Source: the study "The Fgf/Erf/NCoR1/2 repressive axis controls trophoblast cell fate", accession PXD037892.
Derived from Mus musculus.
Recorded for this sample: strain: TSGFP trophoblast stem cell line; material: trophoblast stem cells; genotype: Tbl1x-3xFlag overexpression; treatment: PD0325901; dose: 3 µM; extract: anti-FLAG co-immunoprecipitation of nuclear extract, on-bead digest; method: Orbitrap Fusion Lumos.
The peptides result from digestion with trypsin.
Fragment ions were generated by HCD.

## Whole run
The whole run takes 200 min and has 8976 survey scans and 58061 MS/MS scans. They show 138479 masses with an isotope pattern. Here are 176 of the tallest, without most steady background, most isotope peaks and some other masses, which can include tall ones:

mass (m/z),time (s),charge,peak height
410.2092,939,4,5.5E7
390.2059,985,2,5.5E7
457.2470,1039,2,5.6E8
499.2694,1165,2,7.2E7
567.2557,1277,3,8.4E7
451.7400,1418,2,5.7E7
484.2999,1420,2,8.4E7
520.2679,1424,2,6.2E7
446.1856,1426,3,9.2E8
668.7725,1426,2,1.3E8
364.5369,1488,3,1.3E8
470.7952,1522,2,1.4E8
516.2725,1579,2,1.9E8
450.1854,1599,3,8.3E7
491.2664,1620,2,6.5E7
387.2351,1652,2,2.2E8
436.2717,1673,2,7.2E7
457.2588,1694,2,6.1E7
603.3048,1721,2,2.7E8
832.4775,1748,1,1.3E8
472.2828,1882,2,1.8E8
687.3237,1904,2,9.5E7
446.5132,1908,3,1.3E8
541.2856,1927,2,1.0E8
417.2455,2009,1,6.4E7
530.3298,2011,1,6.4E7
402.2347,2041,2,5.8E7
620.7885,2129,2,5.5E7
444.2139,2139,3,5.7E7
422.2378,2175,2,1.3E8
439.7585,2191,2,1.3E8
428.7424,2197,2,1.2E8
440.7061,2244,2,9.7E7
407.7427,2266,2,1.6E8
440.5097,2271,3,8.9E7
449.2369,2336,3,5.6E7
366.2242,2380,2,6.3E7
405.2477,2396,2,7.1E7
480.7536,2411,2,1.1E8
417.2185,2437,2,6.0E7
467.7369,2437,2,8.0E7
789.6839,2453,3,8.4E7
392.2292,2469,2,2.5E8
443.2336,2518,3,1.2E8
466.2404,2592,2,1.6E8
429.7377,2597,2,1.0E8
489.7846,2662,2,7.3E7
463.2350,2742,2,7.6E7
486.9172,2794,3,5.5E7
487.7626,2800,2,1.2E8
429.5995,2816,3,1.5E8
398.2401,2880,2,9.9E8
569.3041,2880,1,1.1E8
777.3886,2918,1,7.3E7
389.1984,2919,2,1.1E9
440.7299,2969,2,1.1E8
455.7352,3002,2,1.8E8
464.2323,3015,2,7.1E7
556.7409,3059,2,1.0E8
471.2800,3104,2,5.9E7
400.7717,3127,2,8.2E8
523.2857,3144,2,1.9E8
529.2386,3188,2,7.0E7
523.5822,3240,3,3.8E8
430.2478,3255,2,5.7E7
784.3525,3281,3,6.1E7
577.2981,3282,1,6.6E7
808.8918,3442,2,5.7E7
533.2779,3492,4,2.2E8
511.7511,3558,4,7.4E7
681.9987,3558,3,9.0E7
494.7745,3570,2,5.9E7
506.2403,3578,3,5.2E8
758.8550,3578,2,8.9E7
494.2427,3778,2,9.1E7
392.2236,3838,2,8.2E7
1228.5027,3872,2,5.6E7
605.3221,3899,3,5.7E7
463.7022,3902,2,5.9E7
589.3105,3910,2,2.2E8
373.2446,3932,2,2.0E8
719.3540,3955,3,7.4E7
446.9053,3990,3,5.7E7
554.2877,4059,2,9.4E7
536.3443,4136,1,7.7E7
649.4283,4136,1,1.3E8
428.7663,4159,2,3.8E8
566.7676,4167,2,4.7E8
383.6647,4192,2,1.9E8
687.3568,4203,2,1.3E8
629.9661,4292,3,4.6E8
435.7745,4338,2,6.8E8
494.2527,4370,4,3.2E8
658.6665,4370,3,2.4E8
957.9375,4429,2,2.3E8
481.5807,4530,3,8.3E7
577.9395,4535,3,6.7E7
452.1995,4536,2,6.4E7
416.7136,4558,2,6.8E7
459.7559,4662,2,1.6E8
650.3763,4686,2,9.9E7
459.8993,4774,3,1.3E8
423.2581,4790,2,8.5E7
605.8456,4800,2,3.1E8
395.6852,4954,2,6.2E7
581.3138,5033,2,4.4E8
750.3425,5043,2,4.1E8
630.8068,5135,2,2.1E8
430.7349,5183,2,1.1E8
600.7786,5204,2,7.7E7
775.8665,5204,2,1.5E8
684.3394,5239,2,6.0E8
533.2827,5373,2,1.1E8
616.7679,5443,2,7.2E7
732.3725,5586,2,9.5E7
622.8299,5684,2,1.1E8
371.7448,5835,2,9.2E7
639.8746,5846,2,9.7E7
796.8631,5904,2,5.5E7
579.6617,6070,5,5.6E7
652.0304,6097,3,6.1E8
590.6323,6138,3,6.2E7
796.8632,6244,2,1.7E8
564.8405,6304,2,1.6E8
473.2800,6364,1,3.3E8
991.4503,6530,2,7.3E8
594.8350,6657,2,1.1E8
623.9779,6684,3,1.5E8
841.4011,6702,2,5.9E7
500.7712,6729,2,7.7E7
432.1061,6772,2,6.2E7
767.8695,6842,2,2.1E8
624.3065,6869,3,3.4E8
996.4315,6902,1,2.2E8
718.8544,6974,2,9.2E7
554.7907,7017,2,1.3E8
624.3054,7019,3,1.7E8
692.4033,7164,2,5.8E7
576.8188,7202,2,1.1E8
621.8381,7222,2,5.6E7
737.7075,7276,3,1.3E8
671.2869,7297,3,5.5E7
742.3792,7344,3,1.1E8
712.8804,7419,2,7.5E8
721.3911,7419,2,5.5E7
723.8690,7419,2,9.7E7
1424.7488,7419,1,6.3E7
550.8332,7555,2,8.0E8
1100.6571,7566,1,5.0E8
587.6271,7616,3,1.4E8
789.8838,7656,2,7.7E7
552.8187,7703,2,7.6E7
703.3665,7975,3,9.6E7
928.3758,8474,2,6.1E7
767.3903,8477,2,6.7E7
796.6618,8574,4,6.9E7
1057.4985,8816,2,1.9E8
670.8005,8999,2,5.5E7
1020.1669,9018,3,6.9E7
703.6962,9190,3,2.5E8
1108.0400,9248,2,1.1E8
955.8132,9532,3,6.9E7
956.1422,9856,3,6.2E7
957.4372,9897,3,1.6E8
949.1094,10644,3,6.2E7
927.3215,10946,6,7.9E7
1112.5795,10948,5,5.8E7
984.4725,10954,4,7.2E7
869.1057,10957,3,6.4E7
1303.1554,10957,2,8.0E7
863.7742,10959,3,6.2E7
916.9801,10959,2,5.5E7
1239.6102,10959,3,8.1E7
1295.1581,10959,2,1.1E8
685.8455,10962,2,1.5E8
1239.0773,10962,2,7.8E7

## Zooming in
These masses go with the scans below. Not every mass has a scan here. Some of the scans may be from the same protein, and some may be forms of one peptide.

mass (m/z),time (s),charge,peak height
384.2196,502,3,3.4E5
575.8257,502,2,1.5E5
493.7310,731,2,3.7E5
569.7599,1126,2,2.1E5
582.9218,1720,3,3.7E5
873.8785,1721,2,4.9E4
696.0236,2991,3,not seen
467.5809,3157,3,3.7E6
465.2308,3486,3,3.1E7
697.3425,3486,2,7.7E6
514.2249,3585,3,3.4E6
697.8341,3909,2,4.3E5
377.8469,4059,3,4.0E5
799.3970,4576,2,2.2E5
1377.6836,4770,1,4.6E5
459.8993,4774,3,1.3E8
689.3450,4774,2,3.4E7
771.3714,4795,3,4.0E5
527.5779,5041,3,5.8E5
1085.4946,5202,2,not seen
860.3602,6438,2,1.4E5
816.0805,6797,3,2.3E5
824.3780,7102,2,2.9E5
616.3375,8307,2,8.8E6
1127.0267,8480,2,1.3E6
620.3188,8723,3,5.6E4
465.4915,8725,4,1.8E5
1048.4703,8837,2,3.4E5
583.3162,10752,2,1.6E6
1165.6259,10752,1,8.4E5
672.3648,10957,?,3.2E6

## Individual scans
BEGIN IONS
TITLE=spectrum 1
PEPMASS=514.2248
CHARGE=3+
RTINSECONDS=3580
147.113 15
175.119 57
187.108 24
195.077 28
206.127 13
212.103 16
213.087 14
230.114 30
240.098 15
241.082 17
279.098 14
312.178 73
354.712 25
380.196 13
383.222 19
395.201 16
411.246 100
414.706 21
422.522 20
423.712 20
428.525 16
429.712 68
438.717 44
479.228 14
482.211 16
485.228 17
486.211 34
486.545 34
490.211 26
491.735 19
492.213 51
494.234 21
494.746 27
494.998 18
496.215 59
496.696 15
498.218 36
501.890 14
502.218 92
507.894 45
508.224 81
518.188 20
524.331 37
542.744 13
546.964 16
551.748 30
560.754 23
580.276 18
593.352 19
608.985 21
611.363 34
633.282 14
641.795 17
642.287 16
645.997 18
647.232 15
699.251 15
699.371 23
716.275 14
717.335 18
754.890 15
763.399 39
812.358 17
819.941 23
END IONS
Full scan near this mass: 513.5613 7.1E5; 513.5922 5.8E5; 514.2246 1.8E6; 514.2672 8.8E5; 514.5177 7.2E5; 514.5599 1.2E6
Plausible peptides:
- QEYDESGPSIVHR with an aluminium ion in place of three protons (+23.958 Da) (unlocalised), probability 0.90
Source protein: Actin, cytoplasmic 2 (Actg1, P63260) (or a close relative)
Interpreted peaks:
411.25: y3
508.22: prec-H2O^3+
312.18: y2
175.12: y1
524.33: y4
611.36: y5
230.11: a2
551.75: y10-H2O^2+
354.71: y6^2+
560.75: y10^2+
494.23: y9-H2O^2+
518.19: b4-H2O
593.35: y5-H2O
383.22: y7^2+
241.08: b2-NH3
642.29: y11^2+
428.53: y11^3+
240.10: b2-H2O
633.28: y11-H2O^2+
206.13: y3^2+

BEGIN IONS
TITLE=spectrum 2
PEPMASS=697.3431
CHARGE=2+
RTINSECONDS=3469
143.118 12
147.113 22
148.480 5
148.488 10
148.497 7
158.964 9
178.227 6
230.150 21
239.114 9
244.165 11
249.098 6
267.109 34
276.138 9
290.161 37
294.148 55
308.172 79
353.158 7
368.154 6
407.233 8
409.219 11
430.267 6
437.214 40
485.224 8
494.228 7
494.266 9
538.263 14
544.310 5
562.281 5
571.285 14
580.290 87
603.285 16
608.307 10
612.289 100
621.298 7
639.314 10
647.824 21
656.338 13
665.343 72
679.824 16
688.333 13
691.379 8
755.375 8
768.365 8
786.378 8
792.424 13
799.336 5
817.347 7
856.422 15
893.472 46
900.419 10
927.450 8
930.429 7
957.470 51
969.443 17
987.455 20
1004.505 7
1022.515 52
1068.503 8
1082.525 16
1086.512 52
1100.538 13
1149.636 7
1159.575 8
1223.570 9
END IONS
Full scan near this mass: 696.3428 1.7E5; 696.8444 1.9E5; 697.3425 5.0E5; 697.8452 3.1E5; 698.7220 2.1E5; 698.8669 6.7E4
Plausible peptides:
- GIHETTFNSIM[+15.9949]K, probability 0.99
Source protein: Actin, cytoplasmic 2 (Actg1, P63260) (or a close relative)
Interpreted peaks:
612.29: y10^2+
580.29: y10-CH4SO^2+
308.17: b3
665.34: prec-CH4SO^2+
294.15: y2
1022.52: y9-CH4SO
1086.51: y9
957.47: y8
893.47: y8-CH4SO
437.21: b4
290.16: b3-H2O
267.11: internal HE
147.11: y1
230.15: y2-CH4SO
987.46: b9
969.44: b9-H2O
1082.53: b10-H2O
603.29: y10-H2O^2+
856.42: y7
538.26: b5
1100.54: b10
792.42: y7-CH4SO
688.33: prec-H2O^2+
143.12: a2
409.22: a4
639.31: b6
608.31: y5
900.42: b8
276.14: y2-H2O
1223.57: y10
239.11: internal HE-CO
494.27: y4
1159.58: y10-CH4SO
1068.50: y9-H2O
407.23: y3
691.38: y6-CH4SO
485.22: b9-H2O^2+
786.38: b7
755.38: y6
768.37: b7-H2O
494.23: b9^2+
621.30: b6-H2O
430.27: y4-CH4SO
249.10: internal HE-H2O
368.15: internal HET
544.31: y5-CH4SO

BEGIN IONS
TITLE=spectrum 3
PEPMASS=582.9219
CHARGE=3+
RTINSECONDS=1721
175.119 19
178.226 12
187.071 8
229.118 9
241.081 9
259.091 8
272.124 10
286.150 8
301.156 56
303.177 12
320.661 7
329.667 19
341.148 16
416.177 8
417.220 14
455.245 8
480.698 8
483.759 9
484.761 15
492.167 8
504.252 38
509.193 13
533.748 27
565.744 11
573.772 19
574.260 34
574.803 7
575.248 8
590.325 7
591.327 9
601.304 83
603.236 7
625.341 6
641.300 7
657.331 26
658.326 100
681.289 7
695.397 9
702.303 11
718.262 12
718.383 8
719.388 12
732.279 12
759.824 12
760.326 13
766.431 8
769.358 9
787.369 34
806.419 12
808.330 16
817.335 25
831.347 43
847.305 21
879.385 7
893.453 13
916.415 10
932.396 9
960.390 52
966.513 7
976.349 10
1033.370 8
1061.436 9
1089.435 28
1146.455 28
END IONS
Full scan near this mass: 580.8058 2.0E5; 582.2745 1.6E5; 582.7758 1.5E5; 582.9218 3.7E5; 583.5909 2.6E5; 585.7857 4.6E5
Plausible peptides:
- IDDRDSEEEGPSNQR, probability 0.99
Source protein: ATP-dependent RNA helicase DDX54 (Ddx54, Q8K4L0)
Interpreted peaks:
658.33: y6
601.30: y5
301.16: y5^2+
960.39: b8
831.35: b7
504.25: y4
787.37: y7
1146.46: b10
1089.44: b9
817.34: y14^2+
329.67: y6^2+
175.12: y1
808.33: y14-H2O^2+
417.22: y3
760.33: y13^2+ 13C
759.82: y13^2+
303.18: y2
702.30: b6
916.42: y8
229.12: b2
932.40: a8
769.36: y7-H2O
1061.44: a9
241.08: internal EE-H2O
480.70: b8^2+
286.15: y2-NH3
187.07: internal EG
416.18: b7^2+
259.09: internal EE
641.30: y6-NH3
320.66: y6-H2O^2+
Probably mixed in: AEAEAAAIHGAR (2+), giving b3 272.12, y7 695.40, y8 766.43, y10 966.51

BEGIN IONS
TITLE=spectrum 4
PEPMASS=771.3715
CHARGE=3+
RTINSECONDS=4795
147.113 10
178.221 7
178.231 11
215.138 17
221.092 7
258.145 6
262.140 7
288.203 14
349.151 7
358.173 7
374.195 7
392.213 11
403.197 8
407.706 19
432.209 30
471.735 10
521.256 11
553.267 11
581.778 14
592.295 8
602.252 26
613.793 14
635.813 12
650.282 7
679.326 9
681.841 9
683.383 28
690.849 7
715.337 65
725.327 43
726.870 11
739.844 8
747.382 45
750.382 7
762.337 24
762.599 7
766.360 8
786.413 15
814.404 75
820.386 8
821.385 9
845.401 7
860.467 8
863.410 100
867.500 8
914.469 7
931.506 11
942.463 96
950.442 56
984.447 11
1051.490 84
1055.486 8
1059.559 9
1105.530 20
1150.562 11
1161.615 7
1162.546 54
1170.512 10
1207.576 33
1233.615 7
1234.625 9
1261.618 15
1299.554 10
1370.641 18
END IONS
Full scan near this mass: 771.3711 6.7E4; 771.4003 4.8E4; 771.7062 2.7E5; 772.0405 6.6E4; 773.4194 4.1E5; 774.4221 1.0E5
Plausible peptides:
- RQDSDLVQYGVTSPSSAEASSK, probability 0.99
Source protein: Chromobox protein homolog 8 (Cbx8, Q9QXV1)
Interpreted peaks:
863.41: y9
942.46: b8
1051.49: y11
814.40: b7
715.34: b6
950.44: y10
1162.55: b10
1207.58: y13
432.21: y9^2+
602.25: b5
1105.53: b9
407.71: b7^2+
1370.64: y14
786.41: a7
1261.62: b11
581.78: b10^2+
1150.56: y12
392.21: y4
521.26: y5
553.27: b9^2+
471.74: b8^2+
147.11: y1
679.33: y7
1234.63: a11 13C
681.84: b12^2+
766.36: y8
592.30: y6
914.47: a8
349.15: internal QYG
845.40: y9-H2O
1233.62: a11
221.09: internal YG
358.17: b6^2+
258.15: internal GVT
Probably mixed in: HGYEKPTPIQTQAIPAIM[+15.9949]SGR (3+), giving y7 747.38, y8 860.47, y9 931.51, y10 1059.56

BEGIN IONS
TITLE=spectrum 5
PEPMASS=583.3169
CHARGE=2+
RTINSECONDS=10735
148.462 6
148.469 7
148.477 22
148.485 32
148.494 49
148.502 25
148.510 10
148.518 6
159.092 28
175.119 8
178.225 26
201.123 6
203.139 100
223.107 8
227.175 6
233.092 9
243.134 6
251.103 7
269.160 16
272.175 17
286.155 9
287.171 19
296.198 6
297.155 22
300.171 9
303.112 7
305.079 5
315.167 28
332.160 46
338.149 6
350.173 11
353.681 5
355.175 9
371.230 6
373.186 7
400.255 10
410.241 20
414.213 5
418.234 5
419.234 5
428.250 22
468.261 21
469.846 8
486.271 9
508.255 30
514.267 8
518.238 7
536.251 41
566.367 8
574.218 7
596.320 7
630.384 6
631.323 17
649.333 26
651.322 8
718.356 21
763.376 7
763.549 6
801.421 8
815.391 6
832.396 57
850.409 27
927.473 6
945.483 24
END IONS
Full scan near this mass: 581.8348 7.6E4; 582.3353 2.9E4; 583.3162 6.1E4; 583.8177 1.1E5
Plausible peptides:
- YSVWIGGSILA, probability 0.99
Source protein: Actin, cytoplasmic 2 (Actg1, P63260) (or a close relative)
Interpreted peaks:
203.14: y2
832.40: b8-H2O
332.16: b3-H2O
536.25: b4
508.26: a4
159.09: immonium W
315.17: internal IGGS
850.41: b8
649.33: b5
945.48: b9-H2O
631.32: b5-H2O
272.18: internal WI-CO
350.17: b3
486.27: internal SVWI
355.18: internal SVW-H2O
233.09: b2-H2O
286.16: internal VW
300.17: internal WI
223.11: a2
251.10: b2
518.24: b4-H2O
373.19: internal SVW
763.38: b7
227.18: internal IL
371.23: internal GSIL
630.38: y7
201.12: internal SI
414.21: internal WIGG

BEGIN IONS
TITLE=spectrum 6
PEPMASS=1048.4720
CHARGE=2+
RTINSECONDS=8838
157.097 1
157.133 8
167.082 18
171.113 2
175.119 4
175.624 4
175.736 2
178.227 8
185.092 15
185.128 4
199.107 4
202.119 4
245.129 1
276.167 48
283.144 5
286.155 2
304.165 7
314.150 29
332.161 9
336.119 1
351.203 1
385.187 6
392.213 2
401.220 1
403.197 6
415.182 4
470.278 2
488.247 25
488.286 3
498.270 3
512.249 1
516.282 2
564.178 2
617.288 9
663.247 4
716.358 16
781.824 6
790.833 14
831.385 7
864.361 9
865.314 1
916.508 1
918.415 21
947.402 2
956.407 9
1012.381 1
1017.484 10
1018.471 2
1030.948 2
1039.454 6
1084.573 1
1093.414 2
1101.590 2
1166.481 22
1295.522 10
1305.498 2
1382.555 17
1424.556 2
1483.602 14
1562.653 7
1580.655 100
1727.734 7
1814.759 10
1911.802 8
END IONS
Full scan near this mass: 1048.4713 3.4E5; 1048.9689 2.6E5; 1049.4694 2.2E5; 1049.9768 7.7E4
Plausible peptides:
- ALPSFPTSEC[+45.9877]VSDVEPDTR, probability 0.99
Source protein: ATP-dependent RNA helicase DDX54 (Ddx54, Q8K4L0)
Interpreted peaks:
1580.66: y14
276.17: y2
314.15: internal PSF-H2O
488.25: y4
1166.48: y10
918.42: y8
167.08: internal PS-H2O
1382.56: y12
716.36: y6
185.09: internal PS
1483.60: y13
790.83: y14^2+
1017.48: y9
1295.52: y11
1814.76: y16
956.41: y17^2+
332.16: internal PSF
617.29: y5
864.36: y15^2+
1911.80: y17
157.13: a2
831.39: y7
1727.73: y15
1562.65: y14-H2O
1039.45: prec-H2O^2+
781.82: y14-H2O^2+
199.11: internal PT
415.18: internal PTSE
185.13: b2
175.12: y1
663.25: internal PTSEC[+45.9877]V
498.27: b5-H2O
488.29: a5
564.18: internal PTSEC[+45.9877]
947.40: y17-H2O^2+
171.11: internal PT-CO
516.28: b5
351.20: b4-H2O
245.13: internal FP
157.10: internal PS-CO

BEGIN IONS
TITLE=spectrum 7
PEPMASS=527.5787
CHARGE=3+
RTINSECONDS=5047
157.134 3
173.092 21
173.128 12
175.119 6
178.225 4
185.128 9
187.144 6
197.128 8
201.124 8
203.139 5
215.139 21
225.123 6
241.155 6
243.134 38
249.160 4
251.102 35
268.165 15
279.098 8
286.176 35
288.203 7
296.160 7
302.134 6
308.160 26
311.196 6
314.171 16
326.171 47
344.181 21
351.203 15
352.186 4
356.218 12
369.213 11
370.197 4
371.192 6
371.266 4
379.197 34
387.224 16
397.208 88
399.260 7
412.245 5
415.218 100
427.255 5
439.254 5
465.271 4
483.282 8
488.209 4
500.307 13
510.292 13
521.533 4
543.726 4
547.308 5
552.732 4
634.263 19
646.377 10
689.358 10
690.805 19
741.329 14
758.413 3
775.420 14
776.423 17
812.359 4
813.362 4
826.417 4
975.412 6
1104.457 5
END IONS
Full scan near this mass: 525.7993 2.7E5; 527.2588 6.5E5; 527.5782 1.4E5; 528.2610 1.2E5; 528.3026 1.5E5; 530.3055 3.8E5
Plausible peptides:
- VTLYEC[+45.9877]HSQGEIR, probability 0.90
Source protein: Polycomb protein EED (Eed, Q921E6)
Interpreted peaks:
690.81: y11^2+
634.26: y10^2+
741.33: y12^2+
173.13: a2
689.36: y6
201.12: b2
288.20: y2
975.41: y8
175.12: y1
1104.46: y9
488.21: y8^2+
826.42: y7
552.73: y9^2+
543.73: y9-H2O^2+

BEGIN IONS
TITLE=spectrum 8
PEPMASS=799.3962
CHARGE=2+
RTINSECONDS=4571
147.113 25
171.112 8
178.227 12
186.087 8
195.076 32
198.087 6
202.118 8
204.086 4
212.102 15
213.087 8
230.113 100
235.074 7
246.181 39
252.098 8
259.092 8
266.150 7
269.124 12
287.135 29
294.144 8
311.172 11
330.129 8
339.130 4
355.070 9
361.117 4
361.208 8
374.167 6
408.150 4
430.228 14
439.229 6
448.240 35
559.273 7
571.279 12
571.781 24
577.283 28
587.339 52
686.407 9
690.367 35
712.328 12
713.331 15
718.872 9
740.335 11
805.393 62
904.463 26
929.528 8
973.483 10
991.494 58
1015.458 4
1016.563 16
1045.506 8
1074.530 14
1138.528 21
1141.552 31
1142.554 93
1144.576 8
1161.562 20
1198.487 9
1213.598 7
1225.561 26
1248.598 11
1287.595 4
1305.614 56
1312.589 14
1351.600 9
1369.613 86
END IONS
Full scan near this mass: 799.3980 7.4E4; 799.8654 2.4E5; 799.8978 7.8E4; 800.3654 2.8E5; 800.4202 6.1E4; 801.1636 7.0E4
Plausible peptides:
- GLQSAPPAGPYEPGEK, probability 0.90
Source protein: Protein diaphanous homolog 3 (Diaph3, Q9Z207)
Interpreted peaks:
1305.61: b14-NH3
1141.55: y11
147.11: y1
430.23: y4
571.28: y11^2+
1248.60: b13-NH3
171.11: b2
559.27: y5
439.23: b5-H2O
Probably mixed in: TQGSSM[+15.9949]SVDLESDVK (2+), giving b2 230.11, y2 246.18, b3 287.14, y3 361.21, b4 374.17, y4 448.24, y5 577.28, y6 690.37, y7 805.39, y8 904.46, y9 991.49, y10 1138.53, y11 1225.56, y12 1312.59, y13 1369.61

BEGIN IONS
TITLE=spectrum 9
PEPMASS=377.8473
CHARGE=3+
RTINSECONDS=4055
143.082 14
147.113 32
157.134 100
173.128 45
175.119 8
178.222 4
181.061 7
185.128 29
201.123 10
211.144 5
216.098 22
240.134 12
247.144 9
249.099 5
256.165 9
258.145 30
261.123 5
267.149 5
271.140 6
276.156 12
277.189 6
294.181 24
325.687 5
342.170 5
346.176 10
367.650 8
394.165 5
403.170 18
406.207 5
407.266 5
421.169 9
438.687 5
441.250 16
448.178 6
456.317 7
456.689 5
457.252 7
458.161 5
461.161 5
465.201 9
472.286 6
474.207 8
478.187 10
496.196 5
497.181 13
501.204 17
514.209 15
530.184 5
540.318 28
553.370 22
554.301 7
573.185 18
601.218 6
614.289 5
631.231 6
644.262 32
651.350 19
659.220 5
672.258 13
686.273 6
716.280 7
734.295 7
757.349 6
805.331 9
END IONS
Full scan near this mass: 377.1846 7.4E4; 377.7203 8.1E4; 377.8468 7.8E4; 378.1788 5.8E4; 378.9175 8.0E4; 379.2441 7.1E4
Plausible peptides:
- ALAAAGYDVEK plus an aluminium ion in place of three protons (+23.958 Da), site not determined, probability 0.90
Source protein: Histone H1.2 (H1-2, P15864) (or a close relative)
Interpreted peaks:
157.13: a2
147.11: y1
258.15: y2-H2O
185.13: b2
403.17: y7^2+
514.21: y4
143.08: internal AA
497.18: y4-NH3
276.16: y2
256.17: b3
805.33: y7
465.20: y9-H2O^2+
474.21: y9^2+
367.65: y6^2+
734.30: y6
716.28: y6-H2O
271.14: internal AAAG
438.69: y8^2+
394.17: y7-H2O^2+
496.20: y4-H2O

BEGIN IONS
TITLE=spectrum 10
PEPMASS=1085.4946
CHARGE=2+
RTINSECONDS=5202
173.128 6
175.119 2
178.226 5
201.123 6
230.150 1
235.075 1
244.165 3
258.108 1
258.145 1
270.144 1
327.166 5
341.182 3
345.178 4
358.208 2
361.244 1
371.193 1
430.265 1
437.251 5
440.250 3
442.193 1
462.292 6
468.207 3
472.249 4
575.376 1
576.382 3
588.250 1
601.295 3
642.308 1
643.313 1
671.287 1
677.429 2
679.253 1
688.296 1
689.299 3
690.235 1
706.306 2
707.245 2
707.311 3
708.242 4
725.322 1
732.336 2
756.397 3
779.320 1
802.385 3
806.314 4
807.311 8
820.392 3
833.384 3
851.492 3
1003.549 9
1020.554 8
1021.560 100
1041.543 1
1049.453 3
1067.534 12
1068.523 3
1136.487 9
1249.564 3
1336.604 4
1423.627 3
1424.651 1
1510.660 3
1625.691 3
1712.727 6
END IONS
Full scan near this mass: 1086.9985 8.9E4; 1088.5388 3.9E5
Plausible peptides:
- TVSGISDSSSLSSETMENNPK, probability 0.99
Source protein: Protein diaphanous homolog 3 (Diaph3, Q9Z207)
Interpreted peaks:
1136.49: y10
1712.73: y16
201.12: b2
173.13: a2
327.17: b4-H2O
1336.60: y12
345.18: b4
472.25: y4
1510.66: y14
833.38: y7
1249.56: y11
1423.63: y13
1625.69: y15
601.30: y5
440.25: b5-H2O
244.17: y2
341.18: y3-NH3
1049.45: y9
732.34: y6
358.21: y3
258.15: internal SGI
642.31: b7-H2O
270.14: b3-H2O

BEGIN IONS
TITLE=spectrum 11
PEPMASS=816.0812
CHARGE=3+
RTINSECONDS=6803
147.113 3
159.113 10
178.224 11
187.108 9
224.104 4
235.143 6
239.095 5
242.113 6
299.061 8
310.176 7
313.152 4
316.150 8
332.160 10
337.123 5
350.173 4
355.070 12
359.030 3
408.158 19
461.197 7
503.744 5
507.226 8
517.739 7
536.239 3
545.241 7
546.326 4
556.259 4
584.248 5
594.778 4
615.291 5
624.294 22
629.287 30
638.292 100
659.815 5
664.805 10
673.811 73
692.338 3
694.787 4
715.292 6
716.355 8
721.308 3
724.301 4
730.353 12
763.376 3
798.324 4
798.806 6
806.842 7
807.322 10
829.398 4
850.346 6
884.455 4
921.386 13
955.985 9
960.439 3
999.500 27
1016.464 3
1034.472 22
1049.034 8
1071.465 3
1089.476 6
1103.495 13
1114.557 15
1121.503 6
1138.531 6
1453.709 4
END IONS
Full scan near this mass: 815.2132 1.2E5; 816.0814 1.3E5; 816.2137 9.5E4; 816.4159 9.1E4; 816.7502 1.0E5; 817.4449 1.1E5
Plausible peptides:
- VSYVSGSSLLTTHPQPMDQASLK, probability 0.90
Source protein: Integrator complex subunit 9 (Ints9, Q8K114)
Interpreted peaks:
999.50: y19^2+
1114.56: y10
159.11: a2
332.16: b3-H2O
955.99: y18^2+
187.11: b2
1049.03: y20^2+
1453.71: y13
350.17: b3
546.33: y5
147.11: y1

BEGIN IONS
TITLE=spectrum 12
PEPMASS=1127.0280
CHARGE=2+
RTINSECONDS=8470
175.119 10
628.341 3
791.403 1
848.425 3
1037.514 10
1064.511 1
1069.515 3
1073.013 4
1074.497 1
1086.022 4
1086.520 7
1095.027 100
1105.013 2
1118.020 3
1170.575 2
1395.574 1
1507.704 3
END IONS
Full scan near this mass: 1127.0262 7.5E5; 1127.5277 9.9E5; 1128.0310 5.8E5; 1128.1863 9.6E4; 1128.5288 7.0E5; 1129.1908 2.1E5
Plausible peptides:
- DLYANTVLSGGTTM[+15.9949]YPGIADR and a sodium ion in place of a proton (+21.982 Da), position not fixed by the fragments, probability 0.20
- DLYANTVLSGGTTM[+15.9949]YPGLADR plus a sodium ion in place of a proton (+21.982 Da), site not determined, probability 0.20
- something unlisted, probability 0.60
The sequence fits with Ile and with Leu.
Source protein: Actin, cytoplasmic 2 (Actg1, P63260) (or a close relative), if the peptide is right
Interpreted peaks, assuming the first:
1095.03: prec-CH4SO^2+
175.12: y1
1118.02: prec-H2O^2+
628.34: y6
791.40: y7

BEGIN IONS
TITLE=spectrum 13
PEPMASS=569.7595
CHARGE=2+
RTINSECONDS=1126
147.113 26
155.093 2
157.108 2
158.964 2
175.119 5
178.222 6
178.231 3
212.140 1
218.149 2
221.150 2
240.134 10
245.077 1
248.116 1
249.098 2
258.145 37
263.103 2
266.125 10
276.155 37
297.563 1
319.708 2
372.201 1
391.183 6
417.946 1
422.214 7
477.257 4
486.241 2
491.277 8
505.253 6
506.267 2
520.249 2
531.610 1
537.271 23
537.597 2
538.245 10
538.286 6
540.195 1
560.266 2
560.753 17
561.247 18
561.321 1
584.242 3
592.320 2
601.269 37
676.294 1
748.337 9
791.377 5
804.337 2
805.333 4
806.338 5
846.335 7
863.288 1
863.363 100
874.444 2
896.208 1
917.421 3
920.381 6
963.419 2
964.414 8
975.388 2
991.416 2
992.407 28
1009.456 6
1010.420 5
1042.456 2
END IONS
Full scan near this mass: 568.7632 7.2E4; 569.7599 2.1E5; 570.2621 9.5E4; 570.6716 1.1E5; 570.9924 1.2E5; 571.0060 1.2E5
Plausible peptides:
- RNTNDFDEK, probability 0.99
Source protein: Protein diaphanous homolog 3 (Diaph3, Q9Z207)
Interpreted peaks:
863.36: b7
276.16: y2
601.27: b5
258.15: y2-H2O
992.41: b8
147.11: y1
561.25: prec-NH3^2+
560.75: prec-H2O^2+
538.25: y4
748.34: b6
964.41: a8
846.34: b7-NH3
391.18: y3
584.24: b5-NH3
486.24: b4
975.39: b8-NH3
263.10: internal DF
245.08: internal DE
372.20: b3

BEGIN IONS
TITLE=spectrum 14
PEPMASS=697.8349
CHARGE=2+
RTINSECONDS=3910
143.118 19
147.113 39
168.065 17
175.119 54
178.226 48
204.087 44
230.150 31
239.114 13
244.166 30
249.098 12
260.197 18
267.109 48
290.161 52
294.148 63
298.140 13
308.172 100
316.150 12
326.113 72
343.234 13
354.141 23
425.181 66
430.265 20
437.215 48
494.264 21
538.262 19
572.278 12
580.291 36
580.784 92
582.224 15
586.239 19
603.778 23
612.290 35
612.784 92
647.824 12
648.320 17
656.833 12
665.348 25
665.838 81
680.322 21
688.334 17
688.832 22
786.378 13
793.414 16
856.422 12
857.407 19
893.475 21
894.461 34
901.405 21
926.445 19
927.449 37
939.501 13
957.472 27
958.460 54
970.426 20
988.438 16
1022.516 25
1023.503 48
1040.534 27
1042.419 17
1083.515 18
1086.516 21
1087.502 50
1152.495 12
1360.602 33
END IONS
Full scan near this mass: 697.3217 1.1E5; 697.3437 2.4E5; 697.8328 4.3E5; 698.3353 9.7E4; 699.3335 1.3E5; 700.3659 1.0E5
Relative to scan 2, this peptide measures about 0.98 Da heavier. Recurring here: that scan's b3, b4, b5, b7, y1, y2 and y4. Moved by the same mass: that scan's b8 to 901.41, b9 to 988.44, y7 to 857.41, y8 to 958.46, y9 to 1087.50.
Plausible peptides:
- GIHETTFN[+0.9840]SIM[+15.9949]K, probability 0.98
Source protein: Actin, cytoplasmic 2 (Actg1, P63260) (or a close relative)
Interpreted peaks:
308.17: b3
580.78: y10-CH4SO^2+
612.78: y10^2+
665.84: prec-CH4SO^2+
294.15: y2
958.46: y8
290.16: b3-H2O
1087.50: y9
1023.50: y9-CH4SO
437.22: b4
147.11: y1
894.46: y8-CH4SO
230.15: y2-CH4SO
603.78: y10-H2O^2+
688.83: prec-H2O^2+
494.26: y4
901.41: b8
970.43: b9-H2O
430.27: y4-CH4SO
143.12: a2
857.41: y7
538.26: b5
1083.52: b10-H2O
988.44: b9
793.41: y7-CH4SO
786.38: b7
298.14: internal N[+0.9840]SI-H2O
343.23: y3-CH4SO
316.15: internal N[+0.9840]SI

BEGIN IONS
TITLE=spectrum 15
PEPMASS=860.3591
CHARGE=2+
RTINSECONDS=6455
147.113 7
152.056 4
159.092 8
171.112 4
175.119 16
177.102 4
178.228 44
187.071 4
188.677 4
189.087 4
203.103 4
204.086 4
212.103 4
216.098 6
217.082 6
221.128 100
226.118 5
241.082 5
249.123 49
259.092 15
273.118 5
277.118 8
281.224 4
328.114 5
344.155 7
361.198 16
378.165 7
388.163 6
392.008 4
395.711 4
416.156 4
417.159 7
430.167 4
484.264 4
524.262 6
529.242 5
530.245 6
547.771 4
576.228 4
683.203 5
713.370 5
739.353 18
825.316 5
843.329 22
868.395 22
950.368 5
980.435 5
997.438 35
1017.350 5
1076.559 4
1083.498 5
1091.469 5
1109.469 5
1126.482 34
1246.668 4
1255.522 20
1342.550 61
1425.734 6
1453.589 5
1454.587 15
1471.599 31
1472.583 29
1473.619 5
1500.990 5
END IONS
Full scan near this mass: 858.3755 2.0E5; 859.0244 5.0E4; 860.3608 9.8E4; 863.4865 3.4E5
Plausible peptides:
- TFESEEEETNYWR, probability 0.99
Source protein: Nuclear distribution protein nudE homolog 1 (Nde1, Q9CZA6)
Interpreted peaks:
221.13: a2
1342.55: y10
249.12: b2
997.44: y7
1126.48: y8
1471.60: y11
868.40: y6
1255.52: y9
739.35: y5
361.20: y2
175.12: y1
259.09: internal EE
159.09: immonium W
277.12: internal FE
378.17: b3
524.26: y3
217.08: internal ES
216.10: internal TN
241.08: internal EE-H2O
1453.59: y11-H2O
576.23: b5-H2O
189.09: internal ES-CO

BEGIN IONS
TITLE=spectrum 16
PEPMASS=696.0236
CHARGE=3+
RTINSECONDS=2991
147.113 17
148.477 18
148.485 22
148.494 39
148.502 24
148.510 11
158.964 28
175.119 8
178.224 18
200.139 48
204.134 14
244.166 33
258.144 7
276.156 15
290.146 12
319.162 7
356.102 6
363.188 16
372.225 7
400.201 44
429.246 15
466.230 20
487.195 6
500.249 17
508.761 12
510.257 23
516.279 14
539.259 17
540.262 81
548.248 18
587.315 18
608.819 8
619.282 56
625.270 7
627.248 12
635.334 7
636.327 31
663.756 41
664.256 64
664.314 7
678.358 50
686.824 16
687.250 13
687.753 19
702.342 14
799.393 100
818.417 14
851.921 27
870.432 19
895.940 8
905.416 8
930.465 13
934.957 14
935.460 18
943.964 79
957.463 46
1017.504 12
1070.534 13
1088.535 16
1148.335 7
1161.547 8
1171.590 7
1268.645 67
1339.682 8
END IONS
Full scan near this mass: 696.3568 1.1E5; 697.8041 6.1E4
Plausible peptides:
- AKPSPEHAPTISAPDASGPQK, probability 0.99
Source protein: Peroxisomal biogenesis factor 19 (Pex19, Q8VCI5)
Interpreted peaks:
799.39: y8
943.96: y19^2+
1268.65: y13
619.28: internal PSPEHA
200.14: b2
957.46: y10
400.20: y8^2+
851.92: y17^2+
870.43: y9
548.25: internal PSPEH
935.46: y19-NH3^2+
587.32: y6
147.11: y1
500.25: b10-NH3^2+
429.25: y4
818.42: b8
516.28: y5
702.34: y7
934.96: y19-H2O^2+
508.76: b10^2+
608.82: b12^2+
1339.68: y14
372.23: y3
1171.59: y12
635.33: b13-H2O^2+
258.14: y2-NH3

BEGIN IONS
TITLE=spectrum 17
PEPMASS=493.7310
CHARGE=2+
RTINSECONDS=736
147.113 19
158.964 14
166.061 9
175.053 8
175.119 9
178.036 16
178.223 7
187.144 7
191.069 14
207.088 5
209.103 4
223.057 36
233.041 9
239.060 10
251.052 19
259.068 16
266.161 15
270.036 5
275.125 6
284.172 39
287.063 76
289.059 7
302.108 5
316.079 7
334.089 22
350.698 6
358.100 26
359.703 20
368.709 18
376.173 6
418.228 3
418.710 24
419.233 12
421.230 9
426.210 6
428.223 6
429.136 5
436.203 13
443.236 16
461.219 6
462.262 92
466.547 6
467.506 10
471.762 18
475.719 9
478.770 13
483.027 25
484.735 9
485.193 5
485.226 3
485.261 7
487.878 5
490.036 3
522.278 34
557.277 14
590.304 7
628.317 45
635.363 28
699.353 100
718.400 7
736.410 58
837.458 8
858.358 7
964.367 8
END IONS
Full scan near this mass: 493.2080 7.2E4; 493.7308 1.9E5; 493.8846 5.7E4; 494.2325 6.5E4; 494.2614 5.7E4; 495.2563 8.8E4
Plausible peptides:
- C[+45.9877]TTLTHHK, probability 0.99
Source protein: Polycomb protein EED (Eed, Q921E6)
Interpreted peaks:
736.41: y6
284.17: y2
223.06: a2
522.28: y4
635.36: y5
334.09: b3-H2O
359.70: y6-H2O^2+
251.05: b2
147.11: y1
368.71: y6^2+
266.16: y2-H2O
419.23: y7^2+
421.23: y3
233.04: b2-H2O
837.46: y7
718.40: y6-H2O
376.17: internal THH
Probably mixed in: C[+45.9877]HAANPNGR (2+), giving y1 175.12, b2 287.06, b3 358.10, b4 429.14, y4 443.24, y5 557.28, y6 628.32, y7 699.35

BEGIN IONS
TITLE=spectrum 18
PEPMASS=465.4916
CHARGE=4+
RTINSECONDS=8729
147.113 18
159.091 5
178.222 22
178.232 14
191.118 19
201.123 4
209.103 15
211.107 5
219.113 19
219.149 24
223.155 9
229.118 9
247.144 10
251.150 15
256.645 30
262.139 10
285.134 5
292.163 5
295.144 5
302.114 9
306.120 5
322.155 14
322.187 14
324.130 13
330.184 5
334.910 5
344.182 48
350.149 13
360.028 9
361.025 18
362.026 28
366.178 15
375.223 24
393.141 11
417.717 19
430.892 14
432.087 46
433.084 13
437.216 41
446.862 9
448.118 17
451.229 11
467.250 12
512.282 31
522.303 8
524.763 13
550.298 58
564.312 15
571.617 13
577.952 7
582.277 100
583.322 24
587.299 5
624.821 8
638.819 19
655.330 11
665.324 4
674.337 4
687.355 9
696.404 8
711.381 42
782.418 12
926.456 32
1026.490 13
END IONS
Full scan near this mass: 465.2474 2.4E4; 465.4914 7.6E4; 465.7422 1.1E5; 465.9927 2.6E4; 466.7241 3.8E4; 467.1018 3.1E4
Plausible peptides:
- HADILHFVDDLAHLDK, probability 0.99
Source protein: Protein diaphanous homolog 3 (Diaph3, Q9Z207)
Interpreted peaks:
582.28: b10^2+
550.30: b5
344.18: b6^2+
437.22: b4
926.46: y8
512.28: y4
256.65: y4^2+
219.15: internal FV-CO
375.22: y3
583.32: y5
638.82: b11^2+
219.11: b4^2+
417.72: b7^2+
147.11: y1
209.10: b2
366.18: internal HLD
251.15: internal LH
322.19: internal LAH
324.13: b3
524.76: b9^2+
571.62: b15^3+
467.25: b8^2+
655.33: y11^2+
262.14: y2
247.14: internal FV
223.16: internal LH-CO
687.36: b6
229.12: internal DI
522.30: a5
696.40: y6
292.16: y5^2+
285.13: internal HF
306.12: b3-H2O
674.34: b12^2+
201.12: internal DI-CO

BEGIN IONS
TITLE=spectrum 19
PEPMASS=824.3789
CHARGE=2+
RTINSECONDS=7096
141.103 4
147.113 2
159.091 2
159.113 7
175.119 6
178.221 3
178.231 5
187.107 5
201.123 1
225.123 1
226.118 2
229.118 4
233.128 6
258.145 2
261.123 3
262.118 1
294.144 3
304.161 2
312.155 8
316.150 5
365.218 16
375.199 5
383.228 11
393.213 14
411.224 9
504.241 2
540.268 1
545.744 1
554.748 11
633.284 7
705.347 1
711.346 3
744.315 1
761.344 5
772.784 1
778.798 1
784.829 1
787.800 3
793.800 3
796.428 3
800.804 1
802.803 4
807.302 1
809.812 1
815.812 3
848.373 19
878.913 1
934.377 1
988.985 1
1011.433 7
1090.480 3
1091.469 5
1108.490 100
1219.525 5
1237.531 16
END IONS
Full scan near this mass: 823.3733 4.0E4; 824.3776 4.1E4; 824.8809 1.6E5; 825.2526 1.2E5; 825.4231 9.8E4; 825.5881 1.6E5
Plausible peptides:
- [-17.0265]-QLSVEPYSQEEAER, probability 0.99
Source protein: Zinc finger protein 593 (Znf593, Q9DB42)
Interpreted peaks:
1108.49: y9
848.37: y7
1237.53: y10
393.21: b4-H2O
383.23: a4
554.75: y9^2+
411.22: b4
312.16: b3
159.11: internal SV-CO
1011.43: y8
633.28: y5
175.12: y1
233.13: internal PY-CO
761.34: y6
1219.53: y10-H2O
375.20: y3
187.11: internal SV
1091.47: y9-NH3
316.15: internal SVE
229.12: internal VE
261.12: internal PY
294.14: b3-H2O
1090.48: y9-H2O
504.24: y4
304.16: y2
545.74: y9-H2O^2+
201.12: internal LS
225.12: b2
540.27: b5
744.32: y6-NH3

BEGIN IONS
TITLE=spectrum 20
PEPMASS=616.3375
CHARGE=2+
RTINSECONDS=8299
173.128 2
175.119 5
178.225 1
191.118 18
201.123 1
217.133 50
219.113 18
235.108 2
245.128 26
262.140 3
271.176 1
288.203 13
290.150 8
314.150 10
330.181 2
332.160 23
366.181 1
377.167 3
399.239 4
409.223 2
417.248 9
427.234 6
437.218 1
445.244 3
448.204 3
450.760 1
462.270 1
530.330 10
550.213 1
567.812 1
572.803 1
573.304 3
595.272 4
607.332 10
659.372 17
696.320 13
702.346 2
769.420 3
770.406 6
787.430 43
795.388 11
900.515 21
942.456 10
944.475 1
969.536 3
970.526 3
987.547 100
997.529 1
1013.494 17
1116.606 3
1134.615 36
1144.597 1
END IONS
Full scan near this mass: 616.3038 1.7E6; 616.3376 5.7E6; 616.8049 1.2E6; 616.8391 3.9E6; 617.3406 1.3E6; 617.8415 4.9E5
Plausible peptides:
- PFSIQELELR, probability 0.90
Source protein: Nuclear receptor corepressor 2 (Ncor2, Q9WU42)
Interpreted peaks:
987.55: y8
217.13: a2
787.43: y6
1134.62: y9
245.13: b2
332.16: b3
900.52: y7
659.37: y5
288.20: y2
530.33: y4
607.33: prec-H2O^2+
314.15: b3-H2O
417.25: y3
427.23: b4-H2O
770.41: y6-NH3
175.12: y1
399.24: y3-H2O
970.53: y8-NH3
769.42: y6-H2O
969.54: y8-H2O
573.30: b5
1116.61: y9-H2O
445.24: b4
235.11: internal FS
702.35: b6
173.13: internal SI-CO
944.48: b8
201.12: internal SI
567.81: y9^2+
271.18: y2-NH3
450.76: y7^2+
Probably mixed in: AFAFVTFADDK (2+), giving b2 219.11, y2 262.14, b3 290.15, y3 377.17, b4 437.22, y4 448.20, y5 595.27, y6 696.32, y7 795.39, y8 942.46, y9 1013.49

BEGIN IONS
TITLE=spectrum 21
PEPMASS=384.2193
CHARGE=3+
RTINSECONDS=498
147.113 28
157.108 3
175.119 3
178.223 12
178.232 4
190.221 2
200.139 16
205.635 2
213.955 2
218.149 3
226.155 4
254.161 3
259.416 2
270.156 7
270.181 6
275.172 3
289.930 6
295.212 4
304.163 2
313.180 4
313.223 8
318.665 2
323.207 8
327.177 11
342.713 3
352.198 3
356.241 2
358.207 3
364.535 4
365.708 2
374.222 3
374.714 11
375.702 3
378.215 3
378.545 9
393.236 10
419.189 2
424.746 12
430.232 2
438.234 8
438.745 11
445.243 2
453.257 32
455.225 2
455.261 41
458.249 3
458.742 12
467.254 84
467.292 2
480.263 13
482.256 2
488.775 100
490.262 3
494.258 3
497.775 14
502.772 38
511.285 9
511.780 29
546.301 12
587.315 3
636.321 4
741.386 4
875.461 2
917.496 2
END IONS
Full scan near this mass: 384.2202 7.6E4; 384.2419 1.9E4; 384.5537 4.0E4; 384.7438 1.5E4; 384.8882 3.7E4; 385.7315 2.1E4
Plausible peptides:
- RPRPGPSQGAK, probability 0.99
Source protein: ATP-dependent RNA helicase DDX54 (Ddx54, Q8K4L0)
Interpreted peaks:
488.78: y10-H2O^2+
467.25: b9^2+
502.77: b10^2+
147.11: y1
200.14: y2-H2O
497.78: y10^2+
458.74: b9-NH3^2+
374.71: b7^2+
438.75: b8^2+
393.24: b3-NH3
378.55: prec-NH3^3+
741.39: y8
490.26: y5
254.16: b2
218.15: y2
378.22: prec-H2O^3+
275.17: y3
494.26: b10-NH3^2+
587.32: y6
458.25: b9-H2O^2+
205.64: b3^2+
365.71: b7-H2O^2+
430.23: b8-NH3^2+

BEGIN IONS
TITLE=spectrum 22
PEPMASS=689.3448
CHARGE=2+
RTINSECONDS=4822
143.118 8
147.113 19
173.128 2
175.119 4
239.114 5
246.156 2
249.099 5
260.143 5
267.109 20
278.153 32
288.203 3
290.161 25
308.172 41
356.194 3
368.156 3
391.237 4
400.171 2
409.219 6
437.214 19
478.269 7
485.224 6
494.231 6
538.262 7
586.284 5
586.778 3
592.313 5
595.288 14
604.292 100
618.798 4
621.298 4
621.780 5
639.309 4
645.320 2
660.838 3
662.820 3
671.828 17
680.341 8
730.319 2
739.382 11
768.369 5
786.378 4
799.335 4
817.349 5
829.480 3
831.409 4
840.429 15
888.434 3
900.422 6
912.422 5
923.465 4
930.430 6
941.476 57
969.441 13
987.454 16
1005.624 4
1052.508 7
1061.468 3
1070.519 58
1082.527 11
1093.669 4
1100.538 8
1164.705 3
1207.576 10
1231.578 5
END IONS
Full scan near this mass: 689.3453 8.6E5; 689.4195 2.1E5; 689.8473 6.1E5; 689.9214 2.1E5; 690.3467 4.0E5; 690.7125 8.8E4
Compared with scan 2, the neutral mass is about 16.00 Da lighter. The peaks in common include that scan's b5, b6, b7, b8, b9, b9^2+, b10 and y1. Shifted by that mass: scan 2's y2 to 278.15, y3 to 391.24, y4 to 478.27, y5 to 592.31, y6 to 739.38.
Plausible peptides:
- GIHETTFNSIMK, probability 0.99
Source protein: Actin, cytoplasmic 2 (Actg1, P63260) (or a close relative)
Interpreted peaks:
604.29: y10^2+
1070.52: y9
941.48: y8
308.17: b3
278.15: y2
290.16: b3-H2O
267.11: internal HE
147.11: y1
437.21: b4
987.45: b9
840.43: y7
595.29: y10-H2O^2+
969.44: b9-H2O
739.38: y6
1082.53: b10-H2O
1207.58: y10
680.34: prec-H2O^2+
143.12: a2
1100.54: b10
478.27: y4
1052.51: y9-H2O
538.26: b5
900.42: b8
485.22: b9-H2O^2+
494.23: b9^2+
409.22: a4
592.31: y5
239.11: internal HE-CO
1231.58: b11
249.10: internal HE-H2O
260.14: y2-H2O
768.37: b7-H2O
391.24: y3
639.31: b6
786.38: b7
621.30: b6-H2O
923.47: y8-H2O
368.16: internal HET
660.84: y11^2+

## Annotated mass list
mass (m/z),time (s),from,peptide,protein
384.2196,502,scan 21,RPRPGPSQGAK,Ddx54
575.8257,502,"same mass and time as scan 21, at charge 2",RPRPGPSQGAK,Ddx54
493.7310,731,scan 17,C[+45.9877]TTLTHHK,Eed
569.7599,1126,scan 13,RNTNDFDEK,Diaph3
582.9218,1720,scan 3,IDDRDSEEEGPSNQR,Ddx54
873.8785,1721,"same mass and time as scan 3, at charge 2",IDDRDSEEEGPSNQR,Ddx54
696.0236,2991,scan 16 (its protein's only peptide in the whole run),AKPSPEHAPTISAPDASGPQK,Pex19 (rests on one peptide)
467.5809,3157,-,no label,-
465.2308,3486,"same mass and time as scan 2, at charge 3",GIHETTFNSIM[+15.9949]K,Actg1 (or a close relative)
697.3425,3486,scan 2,GIHETTFNSIM[+15.9949]K,Actg1 (or a close relative)
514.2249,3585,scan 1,QEYDESGPSIVHR + an aluminium ion in place of three protons (+23.958 Da) (site open),Actg1 (or a close relative)
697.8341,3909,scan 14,GIHETTFN[+0.9840]SIM[+15.9949]K,Actg1 (or a close relative)
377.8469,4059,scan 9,ALAAAGYDVEK with an aluminium ion in place of three protons (+23.958 Da); the site is not settled,H1-2 (or a close relative)
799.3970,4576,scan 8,GLQSAPPAGPYEPGEK,Diaph3
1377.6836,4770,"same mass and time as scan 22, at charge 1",GIHETTFNSIMK,Actg1 (or a close relative)
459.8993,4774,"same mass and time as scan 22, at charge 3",GIHETTFNSIMK,Actg1 (or a close relative)
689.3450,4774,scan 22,GIHETTFNSIMK,Actg1 (or a close relative)
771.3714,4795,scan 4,RQDSDLVQYGVTSPSSAEASSK,Cbx8
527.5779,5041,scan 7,VTLYEC[+45.9877]HSQGEIR,Eed
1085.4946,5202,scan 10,TVSGISDSSSLSSETMENNPK,Diaph3
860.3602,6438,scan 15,TFESEEEETNYWR,Nde1
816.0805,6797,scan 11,VSYVSGSSLLTTHPQPMDQASLK,Ints9
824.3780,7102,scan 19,[-17.0265]-QLSVEPYSQEEAER,Znf593
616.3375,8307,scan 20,PFSIQELELR,Ncor2
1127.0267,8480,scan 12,DLYANTVLSGGTTM[+15.9949]YPGIADR with a sodium ion in place of a proton (+21.982 Da) (unlocalised) (only a guess),"Actg1 (or a close relative), if the peptide is right"
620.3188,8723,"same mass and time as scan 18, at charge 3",HADILHFVDDLAHLDK,Diaph3
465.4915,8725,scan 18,HADILHFVDDLAHLDK,Diaph3
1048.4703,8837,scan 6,ALPSFPTSEC[+45.9877]VSDVEPDTR,Ddx54
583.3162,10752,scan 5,YSVWIGGSILA,Actg1 (or a close relative)
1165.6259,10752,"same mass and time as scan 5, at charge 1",YSVWIGGSILA,Actg1 (or a close relative)
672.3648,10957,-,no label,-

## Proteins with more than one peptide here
- Scans 1, 2, 5, 14 and 22: 3 peptides of Actin, cytoplasmic 2 (Actg1, P63260). These scans cover residues 273-284, 337-347 and 360-372 of its 375 residues. Each could also come from a close relative. Scan 12 may belong here too.
- Scans 3, 6 and 21: 3 peptides of ATP-dependent RNA helicase DDX54 (Ddx54, Q8K4L0). These scans cover residues 63-81, 649-659 and 769-783 of its 874 residues.
- Scans 7 and 17: 2 peptides of Polycomb protein EED (Eed, Q921E6). These scans cover residues 121-133 and 401-408 of its 441 residues.
- Scans 8, 10, 13 and 18: 4 peptides of Protein diaphanous homolog 3 (Diaph3, Q9Z207). These scans cover residues 20-35, 74-94, 673-681 and 873-888 of its 1171 residues.